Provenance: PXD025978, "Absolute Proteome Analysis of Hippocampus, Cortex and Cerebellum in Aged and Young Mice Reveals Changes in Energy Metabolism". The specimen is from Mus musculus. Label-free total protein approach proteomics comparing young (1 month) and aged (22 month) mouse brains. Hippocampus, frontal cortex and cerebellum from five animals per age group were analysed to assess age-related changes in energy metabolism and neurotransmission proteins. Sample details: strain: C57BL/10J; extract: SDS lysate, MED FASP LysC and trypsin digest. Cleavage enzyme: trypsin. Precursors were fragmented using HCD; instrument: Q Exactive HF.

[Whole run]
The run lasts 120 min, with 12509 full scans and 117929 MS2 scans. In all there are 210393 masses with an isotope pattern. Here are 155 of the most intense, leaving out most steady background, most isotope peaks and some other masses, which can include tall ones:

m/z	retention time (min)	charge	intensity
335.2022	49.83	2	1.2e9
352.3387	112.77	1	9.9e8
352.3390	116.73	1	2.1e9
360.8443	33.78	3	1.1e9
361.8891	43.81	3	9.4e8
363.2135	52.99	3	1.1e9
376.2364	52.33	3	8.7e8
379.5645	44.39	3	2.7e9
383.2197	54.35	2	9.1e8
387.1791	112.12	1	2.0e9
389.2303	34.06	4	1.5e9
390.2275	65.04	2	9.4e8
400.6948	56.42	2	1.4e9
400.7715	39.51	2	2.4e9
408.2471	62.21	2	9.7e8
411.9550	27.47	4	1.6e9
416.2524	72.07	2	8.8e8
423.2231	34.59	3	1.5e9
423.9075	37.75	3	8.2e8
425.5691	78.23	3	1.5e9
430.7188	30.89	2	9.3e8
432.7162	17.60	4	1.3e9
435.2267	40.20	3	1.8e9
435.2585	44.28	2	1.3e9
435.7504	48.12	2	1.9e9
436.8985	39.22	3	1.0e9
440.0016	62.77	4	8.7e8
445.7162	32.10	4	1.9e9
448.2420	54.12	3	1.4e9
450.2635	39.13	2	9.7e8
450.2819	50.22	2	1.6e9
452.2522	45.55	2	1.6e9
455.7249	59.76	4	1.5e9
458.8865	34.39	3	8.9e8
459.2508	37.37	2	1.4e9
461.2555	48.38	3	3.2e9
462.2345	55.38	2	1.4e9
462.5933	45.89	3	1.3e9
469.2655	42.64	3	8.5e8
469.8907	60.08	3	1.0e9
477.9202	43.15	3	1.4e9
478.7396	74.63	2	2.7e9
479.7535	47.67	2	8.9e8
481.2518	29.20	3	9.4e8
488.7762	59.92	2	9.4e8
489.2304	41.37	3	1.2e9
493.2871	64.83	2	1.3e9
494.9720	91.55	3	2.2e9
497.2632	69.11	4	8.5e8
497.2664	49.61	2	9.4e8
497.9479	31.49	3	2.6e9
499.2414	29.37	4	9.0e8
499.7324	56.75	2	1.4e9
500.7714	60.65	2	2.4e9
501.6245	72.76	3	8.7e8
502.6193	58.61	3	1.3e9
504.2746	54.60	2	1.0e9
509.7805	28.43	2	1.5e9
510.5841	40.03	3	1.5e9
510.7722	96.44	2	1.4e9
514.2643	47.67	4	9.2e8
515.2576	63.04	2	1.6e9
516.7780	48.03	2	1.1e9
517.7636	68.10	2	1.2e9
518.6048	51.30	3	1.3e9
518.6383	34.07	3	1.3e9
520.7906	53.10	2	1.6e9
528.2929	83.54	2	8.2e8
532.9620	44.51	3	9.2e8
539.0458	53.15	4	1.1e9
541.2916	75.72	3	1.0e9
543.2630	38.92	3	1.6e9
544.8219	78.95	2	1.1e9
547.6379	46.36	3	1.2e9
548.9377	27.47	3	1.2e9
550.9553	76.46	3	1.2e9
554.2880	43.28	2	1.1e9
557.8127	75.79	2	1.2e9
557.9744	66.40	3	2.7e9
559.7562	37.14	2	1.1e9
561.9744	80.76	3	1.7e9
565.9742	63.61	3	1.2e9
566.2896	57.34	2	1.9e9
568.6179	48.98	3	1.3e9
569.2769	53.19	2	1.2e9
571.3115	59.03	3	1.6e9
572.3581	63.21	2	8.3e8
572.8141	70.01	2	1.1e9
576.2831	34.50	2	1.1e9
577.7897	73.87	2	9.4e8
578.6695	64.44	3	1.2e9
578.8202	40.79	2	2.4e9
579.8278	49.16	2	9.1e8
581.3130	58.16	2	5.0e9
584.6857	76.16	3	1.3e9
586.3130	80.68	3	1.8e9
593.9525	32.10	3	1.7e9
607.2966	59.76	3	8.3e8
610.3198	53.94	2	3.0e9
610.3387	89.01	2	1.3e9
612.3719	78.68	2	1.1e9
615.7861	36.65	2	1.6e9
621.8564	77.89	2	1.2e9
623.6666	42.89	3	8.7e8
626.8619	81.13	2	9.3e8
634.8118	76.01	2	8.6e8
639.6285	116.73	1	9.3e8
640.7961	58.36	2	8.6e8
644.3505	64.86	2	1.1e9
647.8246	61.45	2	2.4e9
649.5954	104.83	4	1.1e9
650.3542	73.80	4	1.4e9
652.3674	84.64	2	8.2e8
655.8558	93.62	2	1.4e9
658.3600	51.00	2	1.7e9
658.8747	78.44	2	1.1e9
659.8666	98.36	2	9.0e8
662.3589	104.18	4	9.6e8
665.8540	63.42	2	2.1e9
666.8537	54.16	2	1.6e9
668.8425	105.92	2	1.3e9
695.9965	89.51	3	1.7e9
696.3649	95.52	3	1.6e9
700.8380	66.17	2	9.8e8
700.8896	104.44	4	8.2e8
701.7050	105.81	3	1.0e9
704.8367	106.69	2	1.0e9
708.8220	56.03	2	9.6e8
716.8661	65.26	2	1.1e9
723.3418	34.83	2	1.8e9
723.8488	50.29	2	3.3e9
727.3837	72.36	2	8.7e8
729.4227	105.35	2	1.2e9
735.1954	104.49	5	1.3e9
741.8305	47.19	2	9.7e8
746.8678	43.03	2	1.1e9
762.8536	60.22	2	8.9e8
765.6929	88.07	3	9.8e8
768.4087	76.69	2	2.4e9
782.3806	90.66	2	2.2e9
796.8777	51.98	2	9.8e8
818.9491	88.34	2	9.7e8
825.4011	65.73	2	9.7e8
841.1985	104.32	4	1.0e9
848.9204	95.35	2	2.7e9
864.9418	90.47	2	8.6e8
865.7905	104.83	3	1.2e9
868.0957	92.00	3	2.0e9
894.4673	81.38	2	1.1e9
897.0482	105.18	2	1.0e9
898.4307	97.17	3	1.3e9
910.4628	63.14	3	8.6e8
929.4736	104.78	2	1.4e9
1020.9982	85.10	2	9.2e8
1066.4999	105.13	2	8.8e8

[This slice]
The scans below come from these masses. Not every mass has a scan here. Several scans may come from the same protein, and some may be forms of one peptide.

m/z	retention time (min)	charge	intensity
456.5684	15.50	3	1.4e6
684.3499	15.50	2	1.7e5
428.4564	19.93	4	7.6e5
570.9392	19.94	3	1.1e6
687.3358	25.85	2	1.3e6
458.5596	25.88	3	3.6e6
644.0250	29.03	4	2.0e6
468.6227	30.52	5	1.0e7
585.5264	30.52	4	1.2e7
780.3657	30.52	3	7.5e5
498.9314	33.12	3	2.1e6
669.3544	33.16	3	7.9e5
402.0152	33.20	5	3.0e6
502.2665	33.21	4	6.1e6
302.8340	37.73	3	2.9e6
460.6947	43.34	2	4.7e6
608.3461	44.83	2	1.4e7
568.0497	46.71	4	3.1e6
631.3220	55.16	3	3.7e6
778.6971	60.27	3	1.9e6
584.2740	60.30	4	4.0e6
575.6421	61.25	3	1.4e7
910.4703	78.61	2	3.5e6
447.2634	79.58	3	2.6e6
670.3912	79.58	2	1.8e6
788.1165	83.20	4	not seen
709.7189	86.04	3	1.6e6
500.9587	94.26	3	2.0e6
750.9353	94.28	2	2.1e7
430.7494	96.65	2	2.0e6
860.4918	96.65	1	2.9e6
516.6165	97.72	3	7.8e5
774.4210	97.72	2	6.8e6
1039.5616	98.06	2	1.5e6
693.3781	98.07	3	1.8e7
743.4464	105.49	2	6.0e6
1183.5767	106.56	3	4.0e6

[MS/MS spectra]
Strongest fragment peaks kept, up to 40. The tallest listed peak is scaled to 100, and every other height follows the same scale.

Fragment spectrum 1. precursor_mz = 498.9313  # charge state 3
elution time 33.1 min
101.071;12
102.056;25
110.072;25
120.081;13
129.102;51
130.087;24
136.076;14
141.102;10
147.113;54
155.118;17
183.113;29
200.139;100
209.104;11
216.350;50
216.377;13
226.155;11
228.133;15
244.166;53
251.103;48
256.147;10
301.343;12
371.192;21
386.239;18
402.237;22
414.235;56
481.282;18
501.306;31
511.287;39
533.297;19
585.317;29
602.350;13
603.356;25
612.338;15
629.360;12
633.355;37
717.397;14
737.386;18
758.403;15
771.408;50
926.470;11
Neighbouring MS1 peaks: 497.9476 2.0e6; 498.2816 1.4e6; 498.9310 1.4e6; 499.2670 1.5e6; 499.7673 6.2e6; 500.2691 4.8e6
Annotated peaks: 147.113 -> y1, 501.306 -> y5, 629.360 -> y6, 758.403 -> y7, 414.235 -> b4, 511.287 -> b5, 256.147 -> b5^2, 737.386 -> b7, 129.102 -> y1-H2O, 130.087 -> y1-NH3, 612.338 -> y6-NH3, 371.192 -> y7-NH3^2, 386.239 -> a4, 101.071 -> immonium Q, 102.056 -> immonium E
Candidate peptides:
1. KGEVPPEEQGPSIK - 0.90

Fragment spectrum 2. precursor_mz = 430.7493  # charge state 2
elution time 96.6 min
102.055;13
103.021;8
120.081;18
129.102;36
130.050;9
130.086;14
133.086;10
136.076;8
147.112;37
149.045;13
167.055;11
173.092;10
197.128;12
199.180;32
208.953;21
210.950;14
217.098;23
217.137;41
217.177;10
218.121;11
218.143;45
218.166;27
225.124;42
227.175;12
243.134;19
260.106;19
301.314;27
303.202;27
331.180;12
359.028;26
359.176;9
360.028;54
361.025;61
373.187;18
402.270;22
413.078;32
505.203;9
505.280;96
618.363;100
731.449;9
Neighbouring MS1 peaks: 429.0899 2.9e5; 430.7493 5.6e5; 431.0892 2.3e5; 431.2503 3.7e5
Annotated peaks: 147.112 -> y1, 303.202 -> y3, 402.270 -> y4, 505.280 -> y5, 618.363 -> y6, 731.449 -> y7, 130.050 -> b1, 243.134 -> b2, 129.102 -> y1-H2O, 130.086 -> y1-NH3, 225.124 -> b2-H2O, 102.055 -> a1, 260.106 -> internal-CVG, 359.176 -> internal-CVGV, 373.187 -> internal-LCVG
Candidate peptides:
1. [+42.0106]-SLLCVGVK - 0.99

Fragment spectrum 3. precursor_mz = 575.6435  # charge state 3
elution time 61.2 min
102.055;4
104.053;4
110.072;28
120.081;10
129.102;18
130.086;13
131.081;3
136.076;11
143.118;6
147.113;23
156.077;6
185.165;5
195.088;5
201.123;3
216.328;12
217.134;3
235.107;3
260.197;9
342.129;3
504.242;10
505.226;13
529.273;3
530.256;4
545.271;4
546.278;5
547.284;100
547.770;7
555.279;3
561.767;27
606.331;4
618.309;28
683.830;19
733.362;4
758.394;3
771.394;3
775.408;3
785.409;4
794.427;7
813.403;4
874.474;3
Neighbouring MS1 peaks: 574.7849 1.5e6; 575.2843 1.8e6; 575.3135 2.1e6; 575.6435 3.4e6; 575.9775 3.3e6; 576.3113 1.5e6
Annotated peaks: 147.113 -> y1, 260.197 -> y2, 794.427 -> y14^2, 195.088 -> b2, 505.226 -> b9^2, 561.767 -> b10^2, 618.309 -> b11^2, 683.830 -> b12^2, 733.362 -> b13^2, 129.102 -> y1-H2O, 130.086 -> y1-NH3, 102.055 -> immonium E, 104.053 -> immonium M, 110.072 -> immonium H
Candidate peptides:
1. HGAEDRTQNIIMVLK - 0.99

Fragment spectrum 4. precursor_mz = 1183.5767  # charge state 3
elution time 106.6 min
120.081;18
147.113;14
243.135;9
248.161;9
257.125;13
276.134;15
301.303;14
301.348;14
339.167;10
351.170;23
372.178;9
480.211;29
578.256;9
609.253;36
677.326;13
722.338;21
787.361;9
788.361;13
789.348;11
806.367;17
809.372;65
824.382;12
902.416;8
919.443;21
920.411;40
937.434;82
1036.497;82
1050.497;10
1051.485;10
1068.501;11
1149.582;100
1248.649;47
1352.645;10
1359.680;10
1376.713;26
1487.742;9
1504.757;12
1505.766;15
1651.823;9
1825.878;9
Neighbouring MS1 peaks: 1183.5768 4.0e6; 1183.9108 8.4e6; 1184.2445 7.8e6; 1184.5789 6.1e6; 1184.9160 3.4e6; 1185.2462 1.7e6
Annotated peaks: 147.113 -> y1, 248.161 -> y2, 351.170 -> y3, 480.211 -> y4, 609.253 -> y5, 722.338 -> y6, 809.372 -> y7, 937.434 -> y8, 1036.497 -> y9, 1149.582 -> y10, 1248.649 -> y11, 1376.713 -> y12, 1504.757 -> y13, 1651.823 -> y14, 1825.878 -> y16, 824.382 -> b8, 1068.501 -> b10, 1352.645 -> b13, 920.411 -> y8-NH3, 1359.680 -> y12-NH3, 1487.742 -> y13-NH3, 806.367 -> b8-H2O, 919.443 -> b9-H2O, 1050.497 -> b10-H2O, 1051.485 -> b10-NH3, 243.135 -> internal-LE, 257.125 -> internal-QQ, 276.134 -> internal-FQ, 372.178 -> internal-LEE, 120.081 -> immonium F, 1505.766 -> y13 iso1
Candidate peptides:
1. LSSANTSYLMGNLEEISSFQQVLVQSLEECTK - 0.99

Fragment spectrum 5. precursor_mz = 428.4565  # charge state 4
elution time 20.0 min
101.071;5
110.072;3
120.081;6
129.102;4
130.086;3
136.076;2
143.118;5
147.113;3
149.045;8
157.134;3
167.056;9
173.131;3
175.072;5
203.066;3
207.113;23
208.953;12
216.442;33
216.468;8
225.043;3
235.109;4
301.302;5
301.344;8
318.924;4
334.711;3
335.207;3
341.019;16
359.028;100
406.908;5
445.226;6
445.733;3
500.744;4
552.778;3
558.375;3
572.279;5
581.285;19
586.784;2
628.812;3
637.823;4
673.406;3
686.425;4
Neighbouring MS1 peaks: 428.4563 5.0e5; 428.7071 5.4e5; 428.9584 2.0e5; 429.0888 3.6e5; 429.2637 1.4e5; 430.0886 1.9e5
Annotated peaks: 147.113 -> y1, 445.226 -> y8^2, 552.778 -> y10^2, 581.285 -> y11^2, 637.823 -> y12^2, 235.109 -> b2, 129.102 -> y1-H2O, 130.086 -> y1-NH3, 500.744 -> y9-NH3^2, 572.279 -> y11-H2O^2, 628.812 -> y12-H2O^2, 207.113 -> a2, 101.071 -> immonium Q, 110.072 -> immonium H, 120.081 -> immonium F
Candidate peptides:
1. SFDSLGSQSSHSRTSK - 0.90

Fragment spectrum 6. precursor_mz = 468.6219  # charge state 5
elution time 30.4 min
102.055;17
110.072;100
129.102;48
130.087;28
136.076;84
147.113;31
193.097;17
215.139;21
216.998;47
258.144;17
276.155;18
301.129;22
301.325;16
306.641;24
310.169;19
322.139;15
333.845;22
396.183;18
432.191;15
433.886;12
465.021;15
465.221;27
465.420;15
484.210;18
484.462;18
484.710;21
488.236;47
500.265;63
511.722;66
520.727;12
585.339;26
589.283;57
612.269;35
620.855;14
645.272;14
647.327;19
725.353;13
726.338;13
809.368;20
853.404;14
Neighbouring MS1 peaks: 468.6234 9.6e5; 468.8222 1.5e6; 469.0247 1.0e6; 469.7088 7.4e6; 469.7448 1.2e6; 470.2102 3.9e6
Annotated peaks: 147.113 -> y1, 500.265 -> y8^2, 333.845 -> y8^3, 433.886 -> y10^3, 520.727 -> b8^2, 129.102 -> y1-H2O, 130.087 -> y1-NH3, 258.144 -> y2-NH3, 647.327 -> b5-H2O, 511.722 -> b8-H2O^2, 102.055 -> a1, 215.139 -> a2, 465.021 -> prec-H2O^5, 465.221 -> prec-NH3^5, 301.129 -> internal-YH, 725.353 -> internal-PDRQDI, 110.072 -> immonium H, 136.076 -> immonium Y, 465.420 -> prec-NH3^5 iso1
Candidate peptides:
1. ELERHMEDYHPDRQDIQK - 0.60

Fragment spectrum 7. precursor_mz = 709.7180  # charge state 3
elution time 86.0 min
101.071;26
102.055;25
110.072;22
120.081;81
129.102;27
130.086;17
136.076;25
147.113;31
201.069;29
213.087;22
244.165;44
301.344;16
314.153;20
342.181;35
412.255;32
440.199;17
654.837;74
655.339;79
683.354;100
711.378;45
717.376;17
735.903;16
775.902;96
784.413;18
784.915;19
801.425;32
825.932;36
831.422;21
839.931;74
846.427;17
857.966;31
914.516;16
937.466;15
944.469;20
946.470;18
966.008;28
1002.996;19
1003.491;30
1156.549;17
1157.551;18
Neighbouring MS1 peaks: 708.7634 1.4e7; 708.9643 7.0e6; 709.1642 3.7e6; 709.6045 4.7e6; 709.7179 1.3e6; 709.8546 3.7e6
Annotated peaks: 147.113 -> y1, 735.903 -> y12^2, 801.425 -> y13^2, 857.966 -> y14^2, 914.516 -> y15^2, 966.008 -> y16^2, 129.102 -> y1-H2O, 130.086 -> y1-NH3, 101.071 -> immonium Q, 102.055 -> immonium E
Candidate peptides:
1. VPCILMNNTQQLRVQLEK - 0.90

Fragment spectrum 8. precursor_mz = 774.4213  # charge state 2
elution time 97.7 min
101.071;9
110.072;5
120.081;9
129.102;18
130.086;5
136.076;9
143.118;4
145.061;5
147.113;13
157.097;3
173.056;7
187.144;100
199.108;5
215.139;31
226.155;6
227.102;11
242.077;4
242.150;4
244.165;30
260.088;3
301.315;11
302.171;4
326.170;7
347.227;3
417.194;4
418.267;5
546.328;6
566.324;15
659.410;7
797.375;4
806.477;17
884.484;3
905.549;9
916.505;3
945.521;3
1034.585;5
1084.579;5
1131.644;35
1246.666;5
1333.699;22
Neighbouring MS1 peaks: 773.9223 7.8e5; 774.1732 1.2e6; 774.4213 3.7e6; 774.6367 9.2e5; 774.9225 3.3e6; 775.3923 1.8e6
Annotated peaks: 147.113 -> y1, 347.227 -> y3, 418.267 -> y4, 546.328 -> y5, 659.410 -> y6, 806.477 -> y7, 905.549 -> y8, 1034.585 -> y9, 1131.644 -> y10, 566.324 -> y10^2, 1246.666 -> y11, 1333.699 -> y12, 215.139 -> b2, 302.171 -> b3, 417.194 -> b4, 129.102 -> y1-H2O, 130.086 -> y1-NH3, 187.144 -> a2, 199.108 -> internal-PE-CO, 227.102 -> internal-PE, 242.150 -> internal-LQ, 326.170 -> internal-PEV, 101.071 -> immonium Q, 120.081 -> immonium F
Candidate peptides:
1. TISDPEVFLQASLK - 0.99

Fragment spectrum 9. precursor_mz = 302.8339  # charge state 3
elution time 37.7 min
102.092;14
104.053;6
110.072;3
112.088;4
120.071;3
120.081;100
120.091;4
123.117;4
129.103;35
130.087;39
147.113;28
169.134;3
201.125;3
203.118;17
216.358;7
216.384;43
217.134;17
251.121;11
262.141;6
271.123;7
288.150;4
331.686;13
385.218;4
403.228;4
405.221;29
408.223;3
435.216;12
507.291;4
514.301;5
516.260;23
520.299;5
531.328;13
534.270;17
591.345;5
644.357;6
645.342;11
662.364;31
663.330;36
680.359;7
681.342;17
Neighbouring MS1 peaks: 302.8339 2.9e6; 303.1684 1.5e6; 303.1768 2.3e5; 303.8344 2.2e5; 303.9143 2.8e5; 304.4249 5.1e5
Annotated peaks: 147.113 -> y1, 262.141 -> y2, 531.328 -> y4, 662.364 -> y5, 331.686 -> y5^2, 405.221 -> y6^2, 645.342 -> b5, 129.103 -> y1-H2O, 130.087 -> y1-NH3, 514.301 -> y4-NH3, 644.357 -> y5-H2O, 217.134 -> a2, 288.150 -> internal-MR, 385.218 -> internal-RLD, 435.216 -> internal-FMR, 516.260 -> internal-MRLD, 104.053 -> immonium M, 112.088 -> immonium R-NH3, 120.081 -> immonium F
Candidate peptides:
1. PFMRLDK - 0.99

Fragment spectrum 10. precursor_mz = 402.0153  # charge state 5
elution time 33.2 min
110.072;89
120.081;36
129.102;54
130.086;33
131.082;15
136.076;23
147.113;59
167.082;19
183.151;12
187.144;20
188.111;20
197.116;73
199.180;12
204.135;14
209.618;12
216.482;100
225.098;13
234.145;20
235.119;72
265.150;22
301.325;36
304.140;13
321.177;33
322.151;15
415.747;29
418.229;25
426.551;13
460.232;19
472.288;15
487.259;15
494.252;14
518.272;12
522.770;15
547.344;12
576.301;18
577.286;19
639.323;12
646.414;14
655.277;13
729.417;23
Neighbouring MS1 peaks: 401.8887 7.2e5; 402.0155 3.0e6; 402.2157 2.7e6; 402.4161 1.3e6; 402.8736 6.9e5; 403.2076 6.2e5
Annotated peaks: 147.113 -> y1, 234.145 -> y2, 321.177 -> y3, 418.229 -> y4, 209.618 -> y4^2, 729.417 -> y7, 235.119 -> b2, 322.151 -> b3, 518.272 -> b5, 639.323 -> b12^2, 426.551 -> b12^3, 129.102 -> y1-H2O, 130.086 -> y1-NH3, 304.140 -> b3-H2O, 110.072 -> immonium H
Candidate peptides:
1. PHSVPSHTLPSHPLTPSSK - 0.90

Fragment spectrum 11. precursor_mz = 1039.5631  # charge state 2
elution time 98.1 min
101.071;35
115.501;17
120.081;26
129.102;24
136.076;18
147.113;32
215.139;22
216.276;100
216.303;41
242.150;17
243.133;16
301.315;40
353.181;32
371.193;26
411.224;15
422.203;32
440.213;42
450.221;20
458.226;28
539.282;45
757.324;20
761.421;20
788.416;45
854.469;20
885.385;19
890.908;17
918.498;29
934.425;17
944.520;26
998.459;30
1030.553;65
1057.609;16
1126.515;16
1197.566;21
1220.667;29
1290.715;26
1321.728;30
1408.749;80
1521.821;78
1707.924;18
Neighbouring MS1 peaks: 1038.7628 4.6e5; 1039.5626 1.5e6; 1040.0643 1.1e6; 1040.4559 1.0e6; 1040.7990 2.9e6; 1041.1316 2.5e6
Annotated peaks: 147.113 -> y1, 450.221 -> y4, 788.416 -> y7, 944.520 -> y8, 1057.609 -> y9, 1220.667 -> y10, 1321.728 -> y11, 1408.749 -> y12, 1521.821 -> y13, 761.421 -> y13^2, 1707.924 -> y15, 854.469 -> y15^2, 918.498 -> y16^2, 243.133 -> b2, 371.193 -> b3, 458.226 -> b4, 1290.715 -> b11, 129.102 -> y1-H2O, 353.181 -> b3-H2O, 440.213 -> b4-H2O, 539.282 -> b5-H2O, 215.139 -> a2, 1030.553 -> prec-H2O^2, 242.150 -> internal-LQ, 101.071 -> immonium Q, 136.076 -> immonium Y
Candidate peptides:
1. ELQSVLSTYLRPLQTSDK - 0.99

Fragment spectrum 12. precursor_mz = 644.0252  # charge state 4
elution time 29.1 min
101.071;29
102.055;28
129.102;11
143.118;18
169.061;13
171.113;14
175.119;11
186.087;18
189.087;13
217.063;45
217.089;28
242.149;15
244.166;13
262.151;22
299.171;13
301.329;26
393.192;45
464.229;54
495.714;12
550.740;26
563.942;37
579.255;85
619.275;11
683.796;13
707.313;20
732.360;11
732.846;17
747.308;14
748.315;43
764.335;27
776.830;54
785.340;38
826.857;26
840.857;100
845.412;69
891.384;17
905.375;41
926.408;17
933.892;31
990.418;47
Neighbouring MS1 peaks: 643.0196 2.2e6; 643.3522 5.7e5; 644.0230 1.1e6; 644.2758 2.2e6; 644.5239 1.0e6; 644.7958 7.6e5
Annotated peaks: 175.119 -> y1, 262.151 -> y2, 393.192 -> y3, 464.229 -> y4, 579.255 -> y5, 707.313 -> y6, 764.335 -> y7, 619.275 -> b10^2, 683.796 -> b11^2, 748.315 -> b12^2, 776.830 -> b13^2, 840.857 -> b14^2, 905.375 -> b15^2, 933.892 -> b16^2, 747.308 -> y7-NH3, 189.087 -> a2, 186.087 -> internal-GQ, 101.071 -> immonium Q, 102.055 -> immonium E
Candidate peptides:
1. SEESFRSREEEEGQEGQDAMSR - 0.99

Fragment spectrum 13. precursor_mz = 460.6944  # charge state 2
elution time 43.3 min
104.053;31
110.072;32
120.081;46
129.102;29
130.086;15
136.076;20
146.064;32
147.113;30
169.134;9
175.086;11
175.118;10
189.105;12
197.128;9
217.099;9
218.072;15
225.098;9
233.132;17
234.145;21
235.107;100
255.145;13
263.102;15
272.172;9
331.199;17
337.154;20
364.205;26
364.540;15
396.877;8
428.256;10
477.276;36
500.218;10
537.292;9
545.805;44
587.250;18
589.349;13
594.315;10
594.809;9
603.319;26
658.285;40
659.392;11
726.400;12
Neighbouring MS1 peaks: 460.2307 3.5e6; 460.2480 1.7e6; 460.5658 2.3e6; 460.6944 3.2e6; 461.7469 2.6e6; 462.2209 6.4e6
Annotated peaks: 147.113 -> y1, 234.145 -> y2, 337.154 -> y3, 500.218 -> y4, 587.250 -> y5, 658.285 -> y6, 263.102 -> b2, 129.102 -> y1-H2O, 130.086 -> y1-NH3, 235.107 -> a2, 120.081 -> immonium F, 136.076 -> immonium Y
Candidate peptides:
1. DFASYCSK - 0.99

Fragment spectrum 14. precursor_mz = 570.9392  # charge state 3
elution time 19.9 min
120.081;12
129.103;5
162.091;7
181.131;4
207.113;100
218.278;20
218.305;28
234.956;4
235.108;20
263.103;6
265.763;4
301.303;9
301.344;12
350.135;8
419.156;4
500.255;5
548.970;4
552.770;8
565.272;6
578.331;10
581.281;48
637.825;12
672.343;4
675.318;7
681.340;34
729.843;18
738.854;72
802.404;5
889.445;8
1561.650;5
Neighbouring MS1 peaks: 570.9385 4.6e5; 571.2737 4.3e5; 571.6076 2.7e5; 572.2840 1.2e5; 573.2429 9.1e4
The same neutral mass as scan 5, at another charge and at about the same time. Recurring here: scan 5's b2, y10^2, y11^2 and y12^2.
Annotated peaks: 578.331 -> y5, 802.404 -> y7, 889.445 -> y8, 552.770 -> y10^2, 581.281 -> y11^2, 637.825 -> y12^2, 681.340 -> y13^2, 738.854 -> y14^2, 235.108 -> b2, 350.135 -> b3, 129.103 -> y1-H2O, 500.255 -> y9-H2O^2, 672.343 -> y13-H2O^2, 729.843 -> y14-H2O^2, 419.156 -> b4-H2O, 207.113 -> a2, 565.272 -> prec-NH3^3, 263.103 -> internal-FD, 120.081 -> immonium F
Candidate peptides:
1. SFDSLGSQSSHSRTSK - 0.99

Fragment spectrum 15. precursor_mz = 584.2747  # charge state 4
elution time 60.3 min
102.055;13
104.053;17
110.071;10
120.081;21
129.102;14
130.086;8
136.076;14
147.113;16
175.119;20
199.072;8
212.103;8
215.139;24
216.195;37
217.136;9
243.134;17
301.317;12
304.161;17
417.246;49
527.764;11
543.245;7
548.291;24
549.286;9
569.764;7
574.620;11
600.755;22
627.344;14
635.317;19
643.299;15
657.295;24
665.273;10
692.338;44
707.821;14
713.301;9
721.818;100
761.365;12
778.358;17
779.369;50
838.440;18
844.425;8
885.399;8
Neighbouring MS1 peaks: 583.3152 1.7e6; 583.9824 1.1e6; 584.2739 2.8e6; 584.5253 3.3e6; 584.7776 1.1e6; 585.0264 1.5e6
Annotated peaks: 175.119 -> y1, 304.161 -> y2, 417.246 -> y3, 548.291 -> y4, 635.317 -> y5, 692.338 -> y6, 779.369 -> y7, 243.134 -> b2, 657.295 -> b11^2, 721.818 -> b12^2, 778.358 -> b13^2, 761.365 -> y7-H2O, 713.301 -> b12-NH3^2, 215.139 -> a2, 102.055 -> immonium E, 104.053 -> immonium M, 110.071 -> immonium H, 120.081 -> immonium F
Candidate peptides:
1. LEDSENHRNAFEISGSMIER - 0.99

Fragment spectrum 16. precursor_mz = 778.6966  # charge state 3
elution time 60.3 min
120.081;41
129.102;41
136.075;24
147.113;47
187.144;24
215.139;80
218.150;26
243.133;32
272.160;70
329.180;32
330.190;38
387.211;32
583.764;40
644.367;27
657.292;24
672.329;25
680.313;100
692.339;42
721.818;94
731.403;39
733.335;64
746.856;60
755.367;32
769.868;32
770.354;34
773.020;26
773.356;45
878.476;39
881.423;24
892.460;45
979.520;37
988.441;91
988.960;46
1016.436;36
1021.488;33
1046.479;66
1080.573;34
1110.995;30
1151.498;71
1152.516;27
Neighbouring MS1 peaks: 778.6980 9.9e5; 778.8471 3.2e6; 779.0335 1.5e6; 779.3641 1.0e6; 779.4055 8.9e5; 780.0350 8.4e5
The same neutral mass as scan 15, in a different charge state and at about the same time. The peaks in common include that scan's b2, b11^2, b12^2 and y6.
Annotated peaks: 692.339 -> y6, 892.460 -> y8, 1021.488 -> y9, 755.367 -> y13^2, 988.960 -> y17^2, 1046.479 -> y18^2, 1110.995 -> y19^2, 243.133 -> b2, 583.764 -> b10^2, 657.292 -> b11^2, 721.818 -> b12^2, 746.856 -> y13-NH3^2, 215.139 -> a2, 773.020 -> prec-NH3^3, 120.081 -> immonium F, 773.356 -> prec-NH3^3 iso1
Candidate peptides:
1. LEDSENHRNAFEISGSMIER - 0.90

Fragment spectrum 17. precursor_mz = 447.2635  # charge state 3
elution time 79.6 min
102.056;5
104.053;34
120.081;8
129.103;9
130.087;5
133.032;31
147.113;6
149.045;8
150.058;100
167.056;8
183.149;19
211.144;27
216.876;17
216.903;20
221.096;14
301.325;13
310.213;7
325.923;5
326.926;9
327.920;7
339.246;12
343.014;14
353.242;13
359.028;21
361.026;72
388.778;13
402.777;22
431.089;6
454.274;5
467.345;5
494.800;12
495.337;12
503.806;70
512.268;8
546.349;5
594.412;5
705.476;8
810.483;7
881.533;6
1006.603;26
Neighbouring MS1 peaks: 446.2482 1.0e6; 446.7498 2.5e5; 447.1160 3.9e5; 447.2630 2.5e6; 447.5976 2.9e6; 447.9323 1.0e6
Annotated peaks: 150.058 -> y1, 221.096 -> y2, 495.337 -> b4, 705.476 -> b6, 353.242 -> b6^2, 402.777 -> b7^2, 1006.603 -> b9, 503.806 -> b9^2, 494.800 -> b9-H2O^2, 467.345 -> a4, 183.149 -> internal-PI-CO, 211.144 -> internal-PI, 310.213 -> internal-PLV, 512.268 -> internal-PLVSD, 104.053 -> immonium M
Candidate peptides:
1. RKPIPLVSDLAM - 0.99

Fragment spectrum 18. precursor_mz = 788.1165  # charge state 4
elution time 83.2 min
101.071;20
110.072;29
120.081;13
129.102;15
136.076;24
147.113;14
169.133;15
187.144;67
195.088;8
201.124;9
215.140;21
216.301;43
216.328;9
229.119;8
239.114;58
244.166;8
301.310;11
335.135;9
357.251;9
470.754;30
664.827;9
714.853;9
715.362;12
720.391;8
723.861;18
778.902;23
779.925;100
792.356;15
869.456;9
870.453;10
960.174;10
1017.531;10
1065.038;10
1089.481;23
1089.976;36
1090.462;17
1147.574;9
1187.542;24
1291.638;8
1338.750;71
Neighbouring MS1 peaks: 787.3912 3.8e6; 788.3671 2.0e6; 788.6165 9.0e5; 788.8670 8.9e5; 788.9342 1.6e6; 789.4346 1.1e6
Annotated peaks: 147.113 -> y1, 1089.481 -> y17^2, 1187.542 -> y19^2, 215.140 -> b2, 129.102 -> y1-H2O, 187.144 -> a2, 335.135 -> internal-YGN, 110.072 -> immonium H, 120.081 -> immonium F, 136.076 -> immonium Y, 1089.976 -> y17^2 iso1
Candidate peptides:
1. TIYGNLNPVWEENFHFECHNSSDRIK - 0.60

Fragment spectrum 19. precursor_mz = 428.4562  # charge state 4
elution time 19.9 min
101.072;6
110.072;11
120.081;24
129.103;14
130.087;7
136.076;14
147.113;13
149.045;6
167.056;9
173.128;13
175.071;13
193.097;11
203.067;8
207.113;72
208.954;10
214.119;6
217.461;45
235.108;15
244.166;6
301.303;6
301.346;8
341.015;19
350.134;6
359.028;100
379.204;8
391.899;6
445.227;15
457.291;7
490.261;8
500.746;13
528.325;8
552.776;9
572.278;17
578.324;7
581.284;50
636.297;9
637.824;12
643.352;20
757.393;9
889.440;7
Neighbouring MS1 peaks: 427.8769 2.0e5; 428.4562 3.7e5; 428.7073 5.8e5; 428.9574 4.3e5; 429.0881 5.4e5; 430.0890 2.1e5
Same neutral mass as scan 14, at another charge and at about the same time. Shared peaks include that scan's b2, b3, y5, y8, y10^2, y11^2 and y12^2.
Annotated peaks: 147.113 -> y1, 578.324 -> y5, 889.440 -> y8, 445.227 -> y8^2, 552.776 -> y10^2, 581.284 -> y11^2, 637.824 -> y12^2, 235.108 -> b2, 350.134 -> b3, 129.103 -> y1-H2O, 130.087 -> y1-NH3, 500.746 -> y9-NH3^2, 572.278 -> y11-H2O^2, 207.113 -> a2, 175.071 -> internal-SS, 203.067 -> internal-DS, 101.072 -> immonium Q, 110.072 -> immonium H, 120.081 -> immonium F
Candidate peptides:
1. SFDSLGSQSSHSRTSK - 0.99

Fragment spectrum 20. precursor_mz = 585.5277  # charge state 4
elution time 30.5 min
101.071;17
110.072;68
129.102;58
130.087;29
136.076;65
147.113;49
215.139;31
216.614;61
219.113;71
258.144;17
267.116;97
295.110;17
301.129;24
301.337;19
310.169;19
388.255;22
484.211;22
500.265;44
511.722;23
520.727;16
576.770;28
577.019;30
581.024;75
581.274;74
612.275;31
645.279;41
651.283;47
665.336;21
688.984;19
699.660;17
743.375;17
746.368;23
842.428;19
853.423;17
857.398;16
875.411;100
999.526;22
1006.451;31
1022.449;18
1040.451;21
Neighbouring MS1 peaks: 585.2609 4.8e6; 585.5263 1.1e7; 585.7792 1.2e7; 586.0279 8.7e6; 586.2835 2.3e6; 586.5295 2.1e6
Annotated peaks: 147.113 -> y1, 388.255 -> y3, 999.526 -> y8, 500.265 -> y8^2, 699.660 -> y16^3, 665.336 -> b5, 1040.451 -> b8, 520.727 -> b8^2, 651.283 -> b15^3, 688.984 -> b16^3, 129.102 -> y1-H2O, 130.087 -> y1-NH3, 258.144 -> y2-NH3, 1022.449 -> b8-H2O, 511.722 -> b8-H2O^2, 215.139 -> a2, 581.024 -> prec-H2O^4, 581.274 -> prec-NH3^4, 301.129 -> internal-YH, 612.275 -> internal-PDRQD, 101.071 -> immonium Q, 110.072 -> immonium H, 136.076 -> immonium Y
Candidate peptides:
1. ELERHMEDYHPDRQDIQK - 0.90

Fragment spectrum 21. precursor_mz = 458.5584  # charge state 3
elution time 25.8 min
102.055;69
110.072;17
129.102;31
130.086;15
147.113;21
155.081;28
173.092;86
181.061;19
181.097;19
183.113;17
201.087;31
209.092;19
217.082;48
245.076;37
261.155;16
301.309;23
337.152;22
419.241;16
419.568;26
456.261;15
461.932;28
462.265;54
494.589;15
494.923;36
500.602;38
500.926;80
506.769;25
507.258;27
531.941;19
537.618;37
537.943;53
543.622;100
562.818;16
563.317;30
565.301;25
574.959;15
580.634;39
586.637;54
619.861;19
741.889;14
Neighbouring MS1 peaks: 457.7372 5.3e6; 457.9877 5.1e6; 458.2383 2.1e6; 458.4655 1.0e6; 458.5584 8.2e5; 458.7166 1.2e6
Annotated peaks: 147.113 -> y1, 261.155 -> y2, 565.301 -> y9^2, 245.076 -> b2, 129.102 -> y1-H2O, 130.086 -> y1-NH3, 506.769 -> y8-H2O^2, 507.258 -> y8-NH3^2, 217.082 -> a2, 102.055 -> immonium E
Candidate peptides:
1. DEVQELRQDNK - 0.90

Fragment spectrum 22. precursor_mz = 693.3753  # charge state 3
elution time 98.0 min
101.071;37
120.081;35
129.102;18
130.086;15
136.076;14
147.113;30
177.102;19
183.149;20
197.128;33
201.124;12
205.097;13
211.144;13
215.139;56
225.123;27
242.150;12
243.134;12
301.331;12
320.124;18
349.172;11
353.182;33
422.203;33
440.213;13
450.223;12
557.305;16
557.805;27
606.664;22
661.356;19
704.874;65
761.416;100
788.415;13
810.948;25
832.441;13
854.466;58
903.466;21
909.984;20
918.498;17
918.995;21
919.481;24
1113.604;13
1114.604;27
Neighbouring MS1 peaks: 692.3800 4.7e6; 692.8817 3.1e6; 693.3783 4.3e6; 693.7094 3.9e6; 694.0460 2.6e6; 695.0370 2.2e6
Same neutral mass as scan 11, in a different charge state and at about the same time. The peaks in common include scan 11's b2, y1, y4, y7, y13^2, y15^2 and y16^2.
Annotated peaks: 147.113 -> y1, 349.172 -> y3, 450.223 -> y4, 788.415 -> y7, 661.356 -> y11^2, 704.874 -> y12^2, 761.416 -> y13^2, 810.948 -> y14^2, 854.466 -> y15^2, 918.498 -> y16^2, 243.134 -> b2, 129.102 -> y1-H2O, 130.086 -> y1-NH3, 909.984 -> y16-NH3^2, 225.123 -> b2-H2O, 353.182 -> b3-H2O, 440.213 -> b4-H2O, 215.139 -> a2, 183.149 -> internal-PL-CO, 201.124 -> internal-LS, 211.144 -> internal-PL, 242.150 -> internal-LQ, 101.071 -> immonium Q, 136.076 -> immonium Y, 918.995 -> y16^2 iso1
Candidate peptides:
1. ELQSVLSTYLRPLQTSDK - 0.99

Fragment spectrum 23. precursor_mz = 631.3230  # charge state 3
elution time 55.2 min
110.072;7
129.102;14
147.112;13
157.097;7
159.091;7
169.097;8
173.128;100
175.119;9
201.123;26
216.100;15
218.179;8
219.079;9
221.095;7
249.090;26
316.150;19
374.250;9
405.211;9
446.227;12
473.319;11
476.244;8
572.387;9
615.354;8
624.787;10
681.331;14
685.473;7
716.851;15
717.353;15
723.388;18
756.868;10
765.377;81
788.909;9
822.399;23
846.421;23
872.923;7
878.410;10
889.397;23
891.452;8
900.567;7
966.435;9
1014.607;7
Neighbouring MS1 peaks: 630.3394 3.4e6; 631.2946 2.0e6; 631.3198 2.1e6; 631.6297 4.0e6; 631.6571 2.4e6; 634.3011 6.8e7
Annotated peaks: 147.112 -> y1, 374.250 -> y3, 473.319 -> y4, 572.387 -> y5, 685.473 -> y6, 900.567 -> y8, 1014.607 -> y9, 615.354 -> y11^2, 723.388 -> y13^2, 788.909 -> y14^2, 846.421 -> y15^2, 201.123 -> b2, 316.150 -> b3, 129.102 -> y1-H2O, 173.128 -> a2, 216.100 -> internal-NT
Candidate peptides:
1. SLDMTDNTNSQLVVRAK - 0.99

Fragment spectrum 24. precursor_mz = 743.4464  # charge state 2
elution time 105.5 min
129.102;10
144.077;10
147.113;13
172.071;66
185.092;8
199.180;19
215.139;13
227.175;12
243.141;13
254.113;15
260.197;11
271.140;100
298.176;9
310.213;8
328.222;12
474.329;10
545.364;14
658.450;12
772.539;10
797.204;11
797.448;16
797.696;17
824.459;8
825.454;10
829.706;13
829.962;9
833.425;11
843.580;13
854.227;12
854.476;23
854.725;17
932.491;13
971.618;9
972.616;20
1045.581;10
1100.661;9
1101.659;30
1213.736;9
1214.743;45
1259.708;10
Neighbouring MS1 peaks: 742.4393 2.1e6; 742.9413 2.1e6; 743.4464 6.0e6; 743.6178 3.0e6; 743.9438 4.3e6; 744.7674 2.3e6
Annotated peaks: 147.113 -> y1, 833.425 -> y7, 932.491 -> y8, 1045.581 -> y9, 1259.708 -> y11, 227.175 -> b2, 328.222 -> b3, 129.102 -> y1-H2O, 310.213 -> b3-H2O, 199.180 -> a2
Candidate peptides:
1. LITLIVSIIEEDK - 0.90

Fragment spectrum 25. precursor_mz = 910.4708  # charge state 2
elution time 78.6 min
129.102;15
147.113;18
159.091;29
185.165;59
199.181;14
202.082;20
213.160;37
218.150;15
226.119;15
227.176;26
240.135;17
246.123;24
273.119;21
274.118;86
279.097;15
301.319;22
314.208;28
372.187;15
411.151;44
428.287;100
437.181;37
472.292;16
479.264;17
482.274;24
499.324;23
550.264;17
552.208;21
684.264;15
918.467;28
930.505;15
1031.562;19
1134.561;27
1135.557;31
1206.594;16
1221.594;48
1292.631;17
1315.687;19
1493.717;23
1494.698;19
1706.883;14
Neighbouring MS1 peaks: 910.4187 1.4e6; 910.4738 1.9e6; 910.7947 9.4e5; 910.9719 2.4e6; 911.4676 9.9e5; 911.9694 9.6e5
Annotated peaks: 147.113 -> y1, 1135.557 -> y10, 1206.594 -> y11, 129.102 -> y1-H2O
Candidate peptides:
1. AGITSALASSTLNN[+0.9840]EELK - 0.20
2. AGITSALASSTLN[+0.9840]NEELK - 0.20

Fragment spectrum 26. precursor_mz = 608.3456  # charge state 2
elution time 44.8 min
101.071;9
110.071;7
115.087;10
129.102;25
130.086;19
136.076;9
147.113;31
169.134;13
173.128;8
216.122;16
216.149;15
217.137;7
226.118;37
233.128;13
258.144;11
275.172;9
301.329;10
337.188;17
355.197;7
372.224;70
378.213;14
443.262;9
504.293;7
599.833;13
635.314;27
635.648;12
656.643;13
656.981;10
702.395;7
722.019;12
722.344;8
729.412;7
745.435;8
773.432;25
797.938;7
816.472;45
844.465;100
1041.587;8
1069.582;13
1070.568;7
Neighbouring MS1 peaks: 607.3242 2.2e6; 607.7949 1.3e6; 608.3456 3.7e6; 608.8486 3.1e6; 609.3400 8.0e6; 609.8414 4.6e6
Annotated peaks: 147.113 -> y1, 275.172 -> y2, 372.224 -> y3, 443.262 -> y4, 504.293 -> b4, 702.395 -> b6, 773.432 -> b7, 844.465 -> b8, 1069.582 -> b10, 129.102 -> y1-H2O, 130.086 -> y1-NH3, 258.144 -> y2-NH3, 355.197 -> y3-NH3, 378.213 -> b7-H2O^2, 745.435 -> a7, 816.472 -> a8, 1041.587 -> a10, 599.833 -> prec-NH3^2, 226.118 -> internal-PQ, 101.071 -> immonium Q
Candidate peptides:
1. RISFPTAAPQK - 0.99

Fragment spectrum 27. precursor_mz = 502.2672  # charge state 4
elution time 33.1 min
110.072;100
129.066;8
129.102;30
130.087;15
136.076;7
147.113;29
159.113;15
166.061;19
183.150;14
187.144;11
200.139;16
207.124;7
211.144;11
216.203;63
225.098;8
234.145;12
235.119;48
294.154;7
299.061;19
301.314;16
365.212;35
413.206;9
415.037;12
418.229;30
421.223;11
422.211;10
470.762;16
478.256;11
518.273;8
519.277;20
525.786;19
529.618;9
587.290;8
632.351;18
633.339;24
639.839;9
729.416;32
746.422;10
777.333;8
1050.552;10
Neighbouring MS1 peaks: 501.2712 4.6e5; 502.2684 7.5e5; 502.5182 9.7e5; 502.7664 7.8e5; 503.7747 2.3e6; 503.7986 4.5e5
Same neutral mass as scan 10, in a different charge state and at about the same time. The peaks in common include scan 10's b2, b5, y1, y2, y4 and y7.
Annotated peaks: 147.113 -> y1, 234.145 -> y2, 418.229 -> y4, 519.277 -> y5, 729.416 -> y7, 365.212 -> y7^2, 1050.552 -> y10, 525.786 -> y10^2, 235.119 -> b2, 421.223 -> b4, 518.273 -> b5, 422.211 -> b8^2, 129.102 -> y1-H2O, 130.087 -> y1-NH3, 587.290 -> b6-H2O, 413.206 -> b8-H2O^2, 207.124 -> a2, 294.154 -> a3, 183.150 -> internal-LP-CO, 211.144 -> internal-LP, 225.098 -> internal-HS, 633.339 -> internal-PSHTLP, 110.072 -> immonium H
Candidate peptides:
1. PHSVPSHTLPSHPLTPSSK - 0.99

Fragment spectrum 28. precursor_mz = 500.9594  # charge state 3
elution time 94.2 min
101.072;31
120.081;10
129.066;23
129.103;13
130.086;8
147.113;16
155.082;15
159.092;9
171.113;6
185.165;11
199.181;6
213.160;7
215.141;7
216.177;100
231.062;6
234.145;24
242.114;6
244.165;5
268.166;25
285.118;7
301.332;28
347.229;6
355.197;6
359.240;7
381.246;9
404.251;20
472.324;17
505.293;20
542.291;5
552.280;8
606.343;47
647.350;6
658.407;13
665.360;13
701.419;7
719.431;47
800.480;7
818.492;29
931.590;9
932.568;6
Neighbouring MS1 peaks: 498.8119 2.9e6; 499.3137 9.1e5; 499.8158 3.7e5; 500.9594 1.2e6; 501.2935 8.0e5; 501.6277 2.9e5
Annotated peaks: 147.113 -> y1, 234.145 -> y2, 347.229 -> y3, 404.251 -> y4, 505.293 -> y5, 606.343 -> y6, 719.431 -> y7, 818.492 -> y8, 931.590 -> y9, 129.066 -> b2, 129.103 -> y1-H2O, 130.086 -> y1-NH3, 701.419 -> y7-H2O, 800.480 -> y8-H2O, 285.118 -> b4-H2O, 552.280 -> b7-H2O, 665.360 -> b8-H2O, 101.072 -> a2, 155.082 -> internal-PG, 171.113 -> internal-GI, 185.165 -> internal-LV-CO, 213.160 -> internal-LV, 215.141 -> internal-LT, 242.114 -> internal-SPG, 268.166 -> internal-PGI, 355.197 -> internal-SPGI
Candidate peptides:
1. GASSPGILVLTTGLSK - 0.99

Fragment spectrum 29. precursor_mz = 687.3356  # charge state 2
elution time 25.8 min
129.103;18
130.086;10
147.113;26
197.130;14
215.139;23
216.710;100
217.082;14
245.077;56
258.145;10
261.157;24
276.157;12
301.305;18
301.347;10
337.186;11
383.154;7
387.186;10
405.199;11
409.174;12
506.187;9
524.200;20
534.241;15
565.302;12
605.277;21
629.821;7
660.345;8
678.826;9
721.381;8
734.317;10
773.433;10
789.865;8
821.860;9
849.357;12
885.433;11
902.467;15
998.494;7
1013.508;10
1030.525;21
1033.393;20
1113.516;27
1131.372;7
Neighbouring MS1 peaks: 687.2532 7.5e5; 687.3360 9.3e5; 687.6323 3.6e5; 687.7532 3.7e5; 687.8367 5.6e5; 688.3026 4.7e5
Same neutral mass as scan 21, in a different charge state and at about the same time. The peaks in common include that scan's b2, y1, y2 and y9^2.
Annotated peaks: 147.113 -> y1, 261.157 -> y2, 660.345 -> y5, 773.433 -> y6, 902.467 -> y7, 1030.525 -> y8, 565.302 -> y9^2, 629.821 -> y10^2, 245.077 -> b2, 998.494 -> b8, 1113.516 -> b9, 129.103 -> y1-H2O, 130.086 -> y1-NH3, 885.433 -> y7-NH3, 1013.508 -> y8-NH3, 605.277 -> b10-H2O^2, 217.082 -> a2, 678.826 -> prec-NH3^2
Candidate peptides:
1. DEVQELRQDNK - 0.99

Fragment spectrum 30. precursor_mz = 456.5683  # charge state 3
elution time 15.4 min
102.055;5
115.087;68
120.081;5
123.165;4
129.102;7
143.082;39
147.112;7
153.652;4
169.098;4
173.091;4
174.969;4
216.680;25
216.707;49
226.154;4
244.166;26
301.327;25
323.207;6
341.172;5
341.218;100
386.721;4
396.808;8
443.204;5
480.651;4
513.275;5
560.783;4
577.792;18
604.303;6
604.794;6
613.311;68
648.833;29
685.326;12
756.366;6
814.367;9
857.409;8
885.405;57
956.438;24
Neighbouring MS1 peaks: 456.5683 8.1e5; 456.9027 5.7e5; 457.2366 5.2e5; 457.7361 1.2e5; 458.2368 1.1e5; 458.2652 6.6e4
Annotated peaks: 147.112 -> y1, 244.166 -> y2, 341.218 -> y3, 513.275 -> y9^2, 577.792 -> y10^2, 613.311 -> y11^2, 648.833 -> y12^2, 143.082 -> b2, 129.102 -> y1-H2O, 226.154 -> y2-H2O, 323.207 -> y3-H2O, 604.303 -> y11-H2O^2, 604.794 -> y11-NH3^2, 341.172 -> b7-NH3^2, 115.087 -> a2, 102.055 -> immonium E
Candidate peptides:
1. AAAERAQEAEPPK - 0.99

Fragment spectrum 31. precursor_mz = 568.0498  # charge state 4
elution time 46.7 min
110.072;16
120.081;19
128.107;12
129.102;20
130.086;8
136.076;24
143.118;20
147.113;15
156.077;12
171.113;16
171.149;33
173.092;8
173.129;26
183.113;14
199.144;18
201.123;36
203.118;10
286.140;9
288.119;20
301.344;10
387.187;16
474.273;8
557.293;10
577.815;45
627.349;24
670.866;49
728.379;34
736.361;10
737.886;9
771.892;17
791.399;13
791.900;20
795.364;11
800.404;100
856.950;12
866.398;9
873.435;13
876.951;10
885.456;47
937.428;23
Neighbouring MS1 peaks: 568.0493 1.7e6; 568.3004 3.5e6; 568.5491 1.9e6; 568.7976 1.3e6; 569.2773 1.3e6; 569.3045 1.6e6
Annotated peaks: 147.113 -> y1, 577.815 -> y10^2, 627.349 -> y11^2, 670.866 -> y12^2, 728.379 -> y13^2, 800.404 -> y15^2, 856.950 -> y16^2, 885.456 -> y17^2, 201.123 -> b2, 387.187 -> b4, 557.293 -> b6, 129.102 -> y1-H2O, 130.086 -> y1-NH3, 791.399 -> y15-H2O^2, 876.951 -> y17-NH3^2, 183.113 -> b2-H2O, 173.129 -> a2, 143.118 -> internal-IG-CO, 171.113 -> internal-IG, 173.092 -> internal-TA, 286.140 -> internal-DIG, 288.119 -> internal-TAD, 110.072 -> immonium H, 791.900 -> y15-H2O^2 iso1
Candidate peptides:
1. VTADIGLGSDSVCARPSSHRIK - 0.99

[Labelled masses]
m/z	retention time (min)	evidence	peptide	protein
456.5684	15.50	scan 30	AAAERAQEAEPPK	Unc13a
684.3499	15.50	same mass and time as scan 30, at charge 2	AAAERAQEAEPPK	Unc13a
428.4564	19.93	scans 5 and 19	SFDSLGSQSSHSRTSK	Arhgef7
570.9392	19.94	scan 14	SFDSLGSQSSHSRTSK	Arhgef7
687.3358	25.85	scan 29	DEVQELRQDNK	Arhgef7
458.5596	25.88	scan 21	DEVQELRQDNK	Arhgef7
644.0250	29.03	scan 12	SEESFRSREEEEGQEGQDAMSR	Unc13a
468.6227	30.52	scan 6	ELERHMEDYHPDRQDIQK (uncertain)	Arhgef7, if the peptide is right
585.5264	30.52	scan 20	ELERHMEDYHPDRQDIQK	Arhgef7
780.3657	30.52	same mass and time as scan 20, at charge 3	ELERHMEDYHPDRQDIQK	Arhgef7
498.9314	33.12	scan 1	KGEVPPEEQGPSIK	Unc13a
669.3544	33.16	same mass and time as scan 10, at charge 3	PHSVPSHTLPSHPLTPSSK	Arhgef7
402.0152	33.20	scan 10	PHSVPSHTLPSHPLTPSSK	Arhgef7
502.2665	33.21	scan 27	PHSVPSHTLPSHPLTPSSK	Arhgef7
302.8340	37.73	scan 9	PFMRLDK	Arhgef7
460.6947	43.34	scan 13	DFASYCSK	Unc13a
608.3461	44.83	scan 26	RISFPTAAPQK	Unc13a
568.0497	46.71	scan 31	VTADIGLGSDSVCARPSSHRIK	Arhgef7
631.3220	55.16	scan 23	SLDMTDNTNSQLVVRAK	Arhgef7
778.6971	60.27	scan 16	LEDSENHRNAFEISGSMIER	Arhgef7
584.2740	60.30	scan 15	LEDSENHRNAFEISGSMIER	Arhgef7
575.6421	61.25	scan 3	HGAEDRTQNIIMVLK	Unc13a
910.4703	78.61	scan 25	AGITSALASSTLNN[+0.9840]EELK (only a guess)	Unc13a, if the peptide is right
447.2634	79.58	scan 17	RKPIPLVSDLAM	Unc13a
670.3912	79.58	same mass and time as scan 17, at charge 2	RKPIPLVSDLAM	Unc13a
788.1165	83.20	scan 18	TIYGNLNPVWEENFHFECHNSSDRIK (uncertain)	Unc13a, if the peptide is right
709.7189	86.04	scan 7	VPCILMNNTQQLRVQLEK	Unc13a
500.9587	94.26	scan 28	GASSPGILVLTTGLSK	Arhgef7
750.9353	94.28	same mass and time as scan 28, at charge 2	GASSPGILVLTTGLSK	Arhgef7
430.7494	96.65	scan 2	[+42.0106]-SLLCVGVK	Unc13a
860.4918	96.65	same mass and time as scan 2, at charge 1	[+42.0106]-SLLCVGVK	Unc13a
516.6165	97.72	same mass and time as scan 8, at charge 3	TISDPEVFLQASLK	Arhgef7
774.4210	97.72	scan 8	TISDPEVFLQASLK	Arhgef7
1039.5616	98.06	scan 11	ELQSVLSTYLRPLQTSDK	Arhgef7
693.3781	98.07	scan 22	ELQSVLSTYLRPLQTSDK	Arhgef7
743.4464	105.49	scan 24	LITLIVSIIEEDK	Unc13a (or a close relative)
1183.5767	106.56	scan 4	LSSANTSYLMGNLEEISSFQQVLVQSLEECTK	Arhgef7

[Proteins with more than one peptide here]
- Scans 1, 2, 3, 7, 12, 13, 17, 24, 26 and 30: 10 peptides of Protein unc-13 homolog A (Unc13a, Q4KUS2). These scans cover residues 2-9, 383-393, 421-455, 506-517, 623-637, 1039-1052, 1060-1072, 1248-1255 and 1260-1277 of its 1712 residues. 1 of the peptides could also come from a close relative. Scans 18 and 25 may belong here too.
- Scans 4, 5, 8, 9, 10, 11, 14, 15, 16, 19, 20, 21, 22, 23, 27, 28, 29 and 31: 12 peptides of Rho guanine nucleotide exchange factor 7 (Arhgef7, Q9ES28). These scans cover residues 23-36, 110-147, 155-171, 268-317, 369-391, 398-415, 515-534, 568-586 and 815-825 of its 862 residues. Scan 6 may belong here too.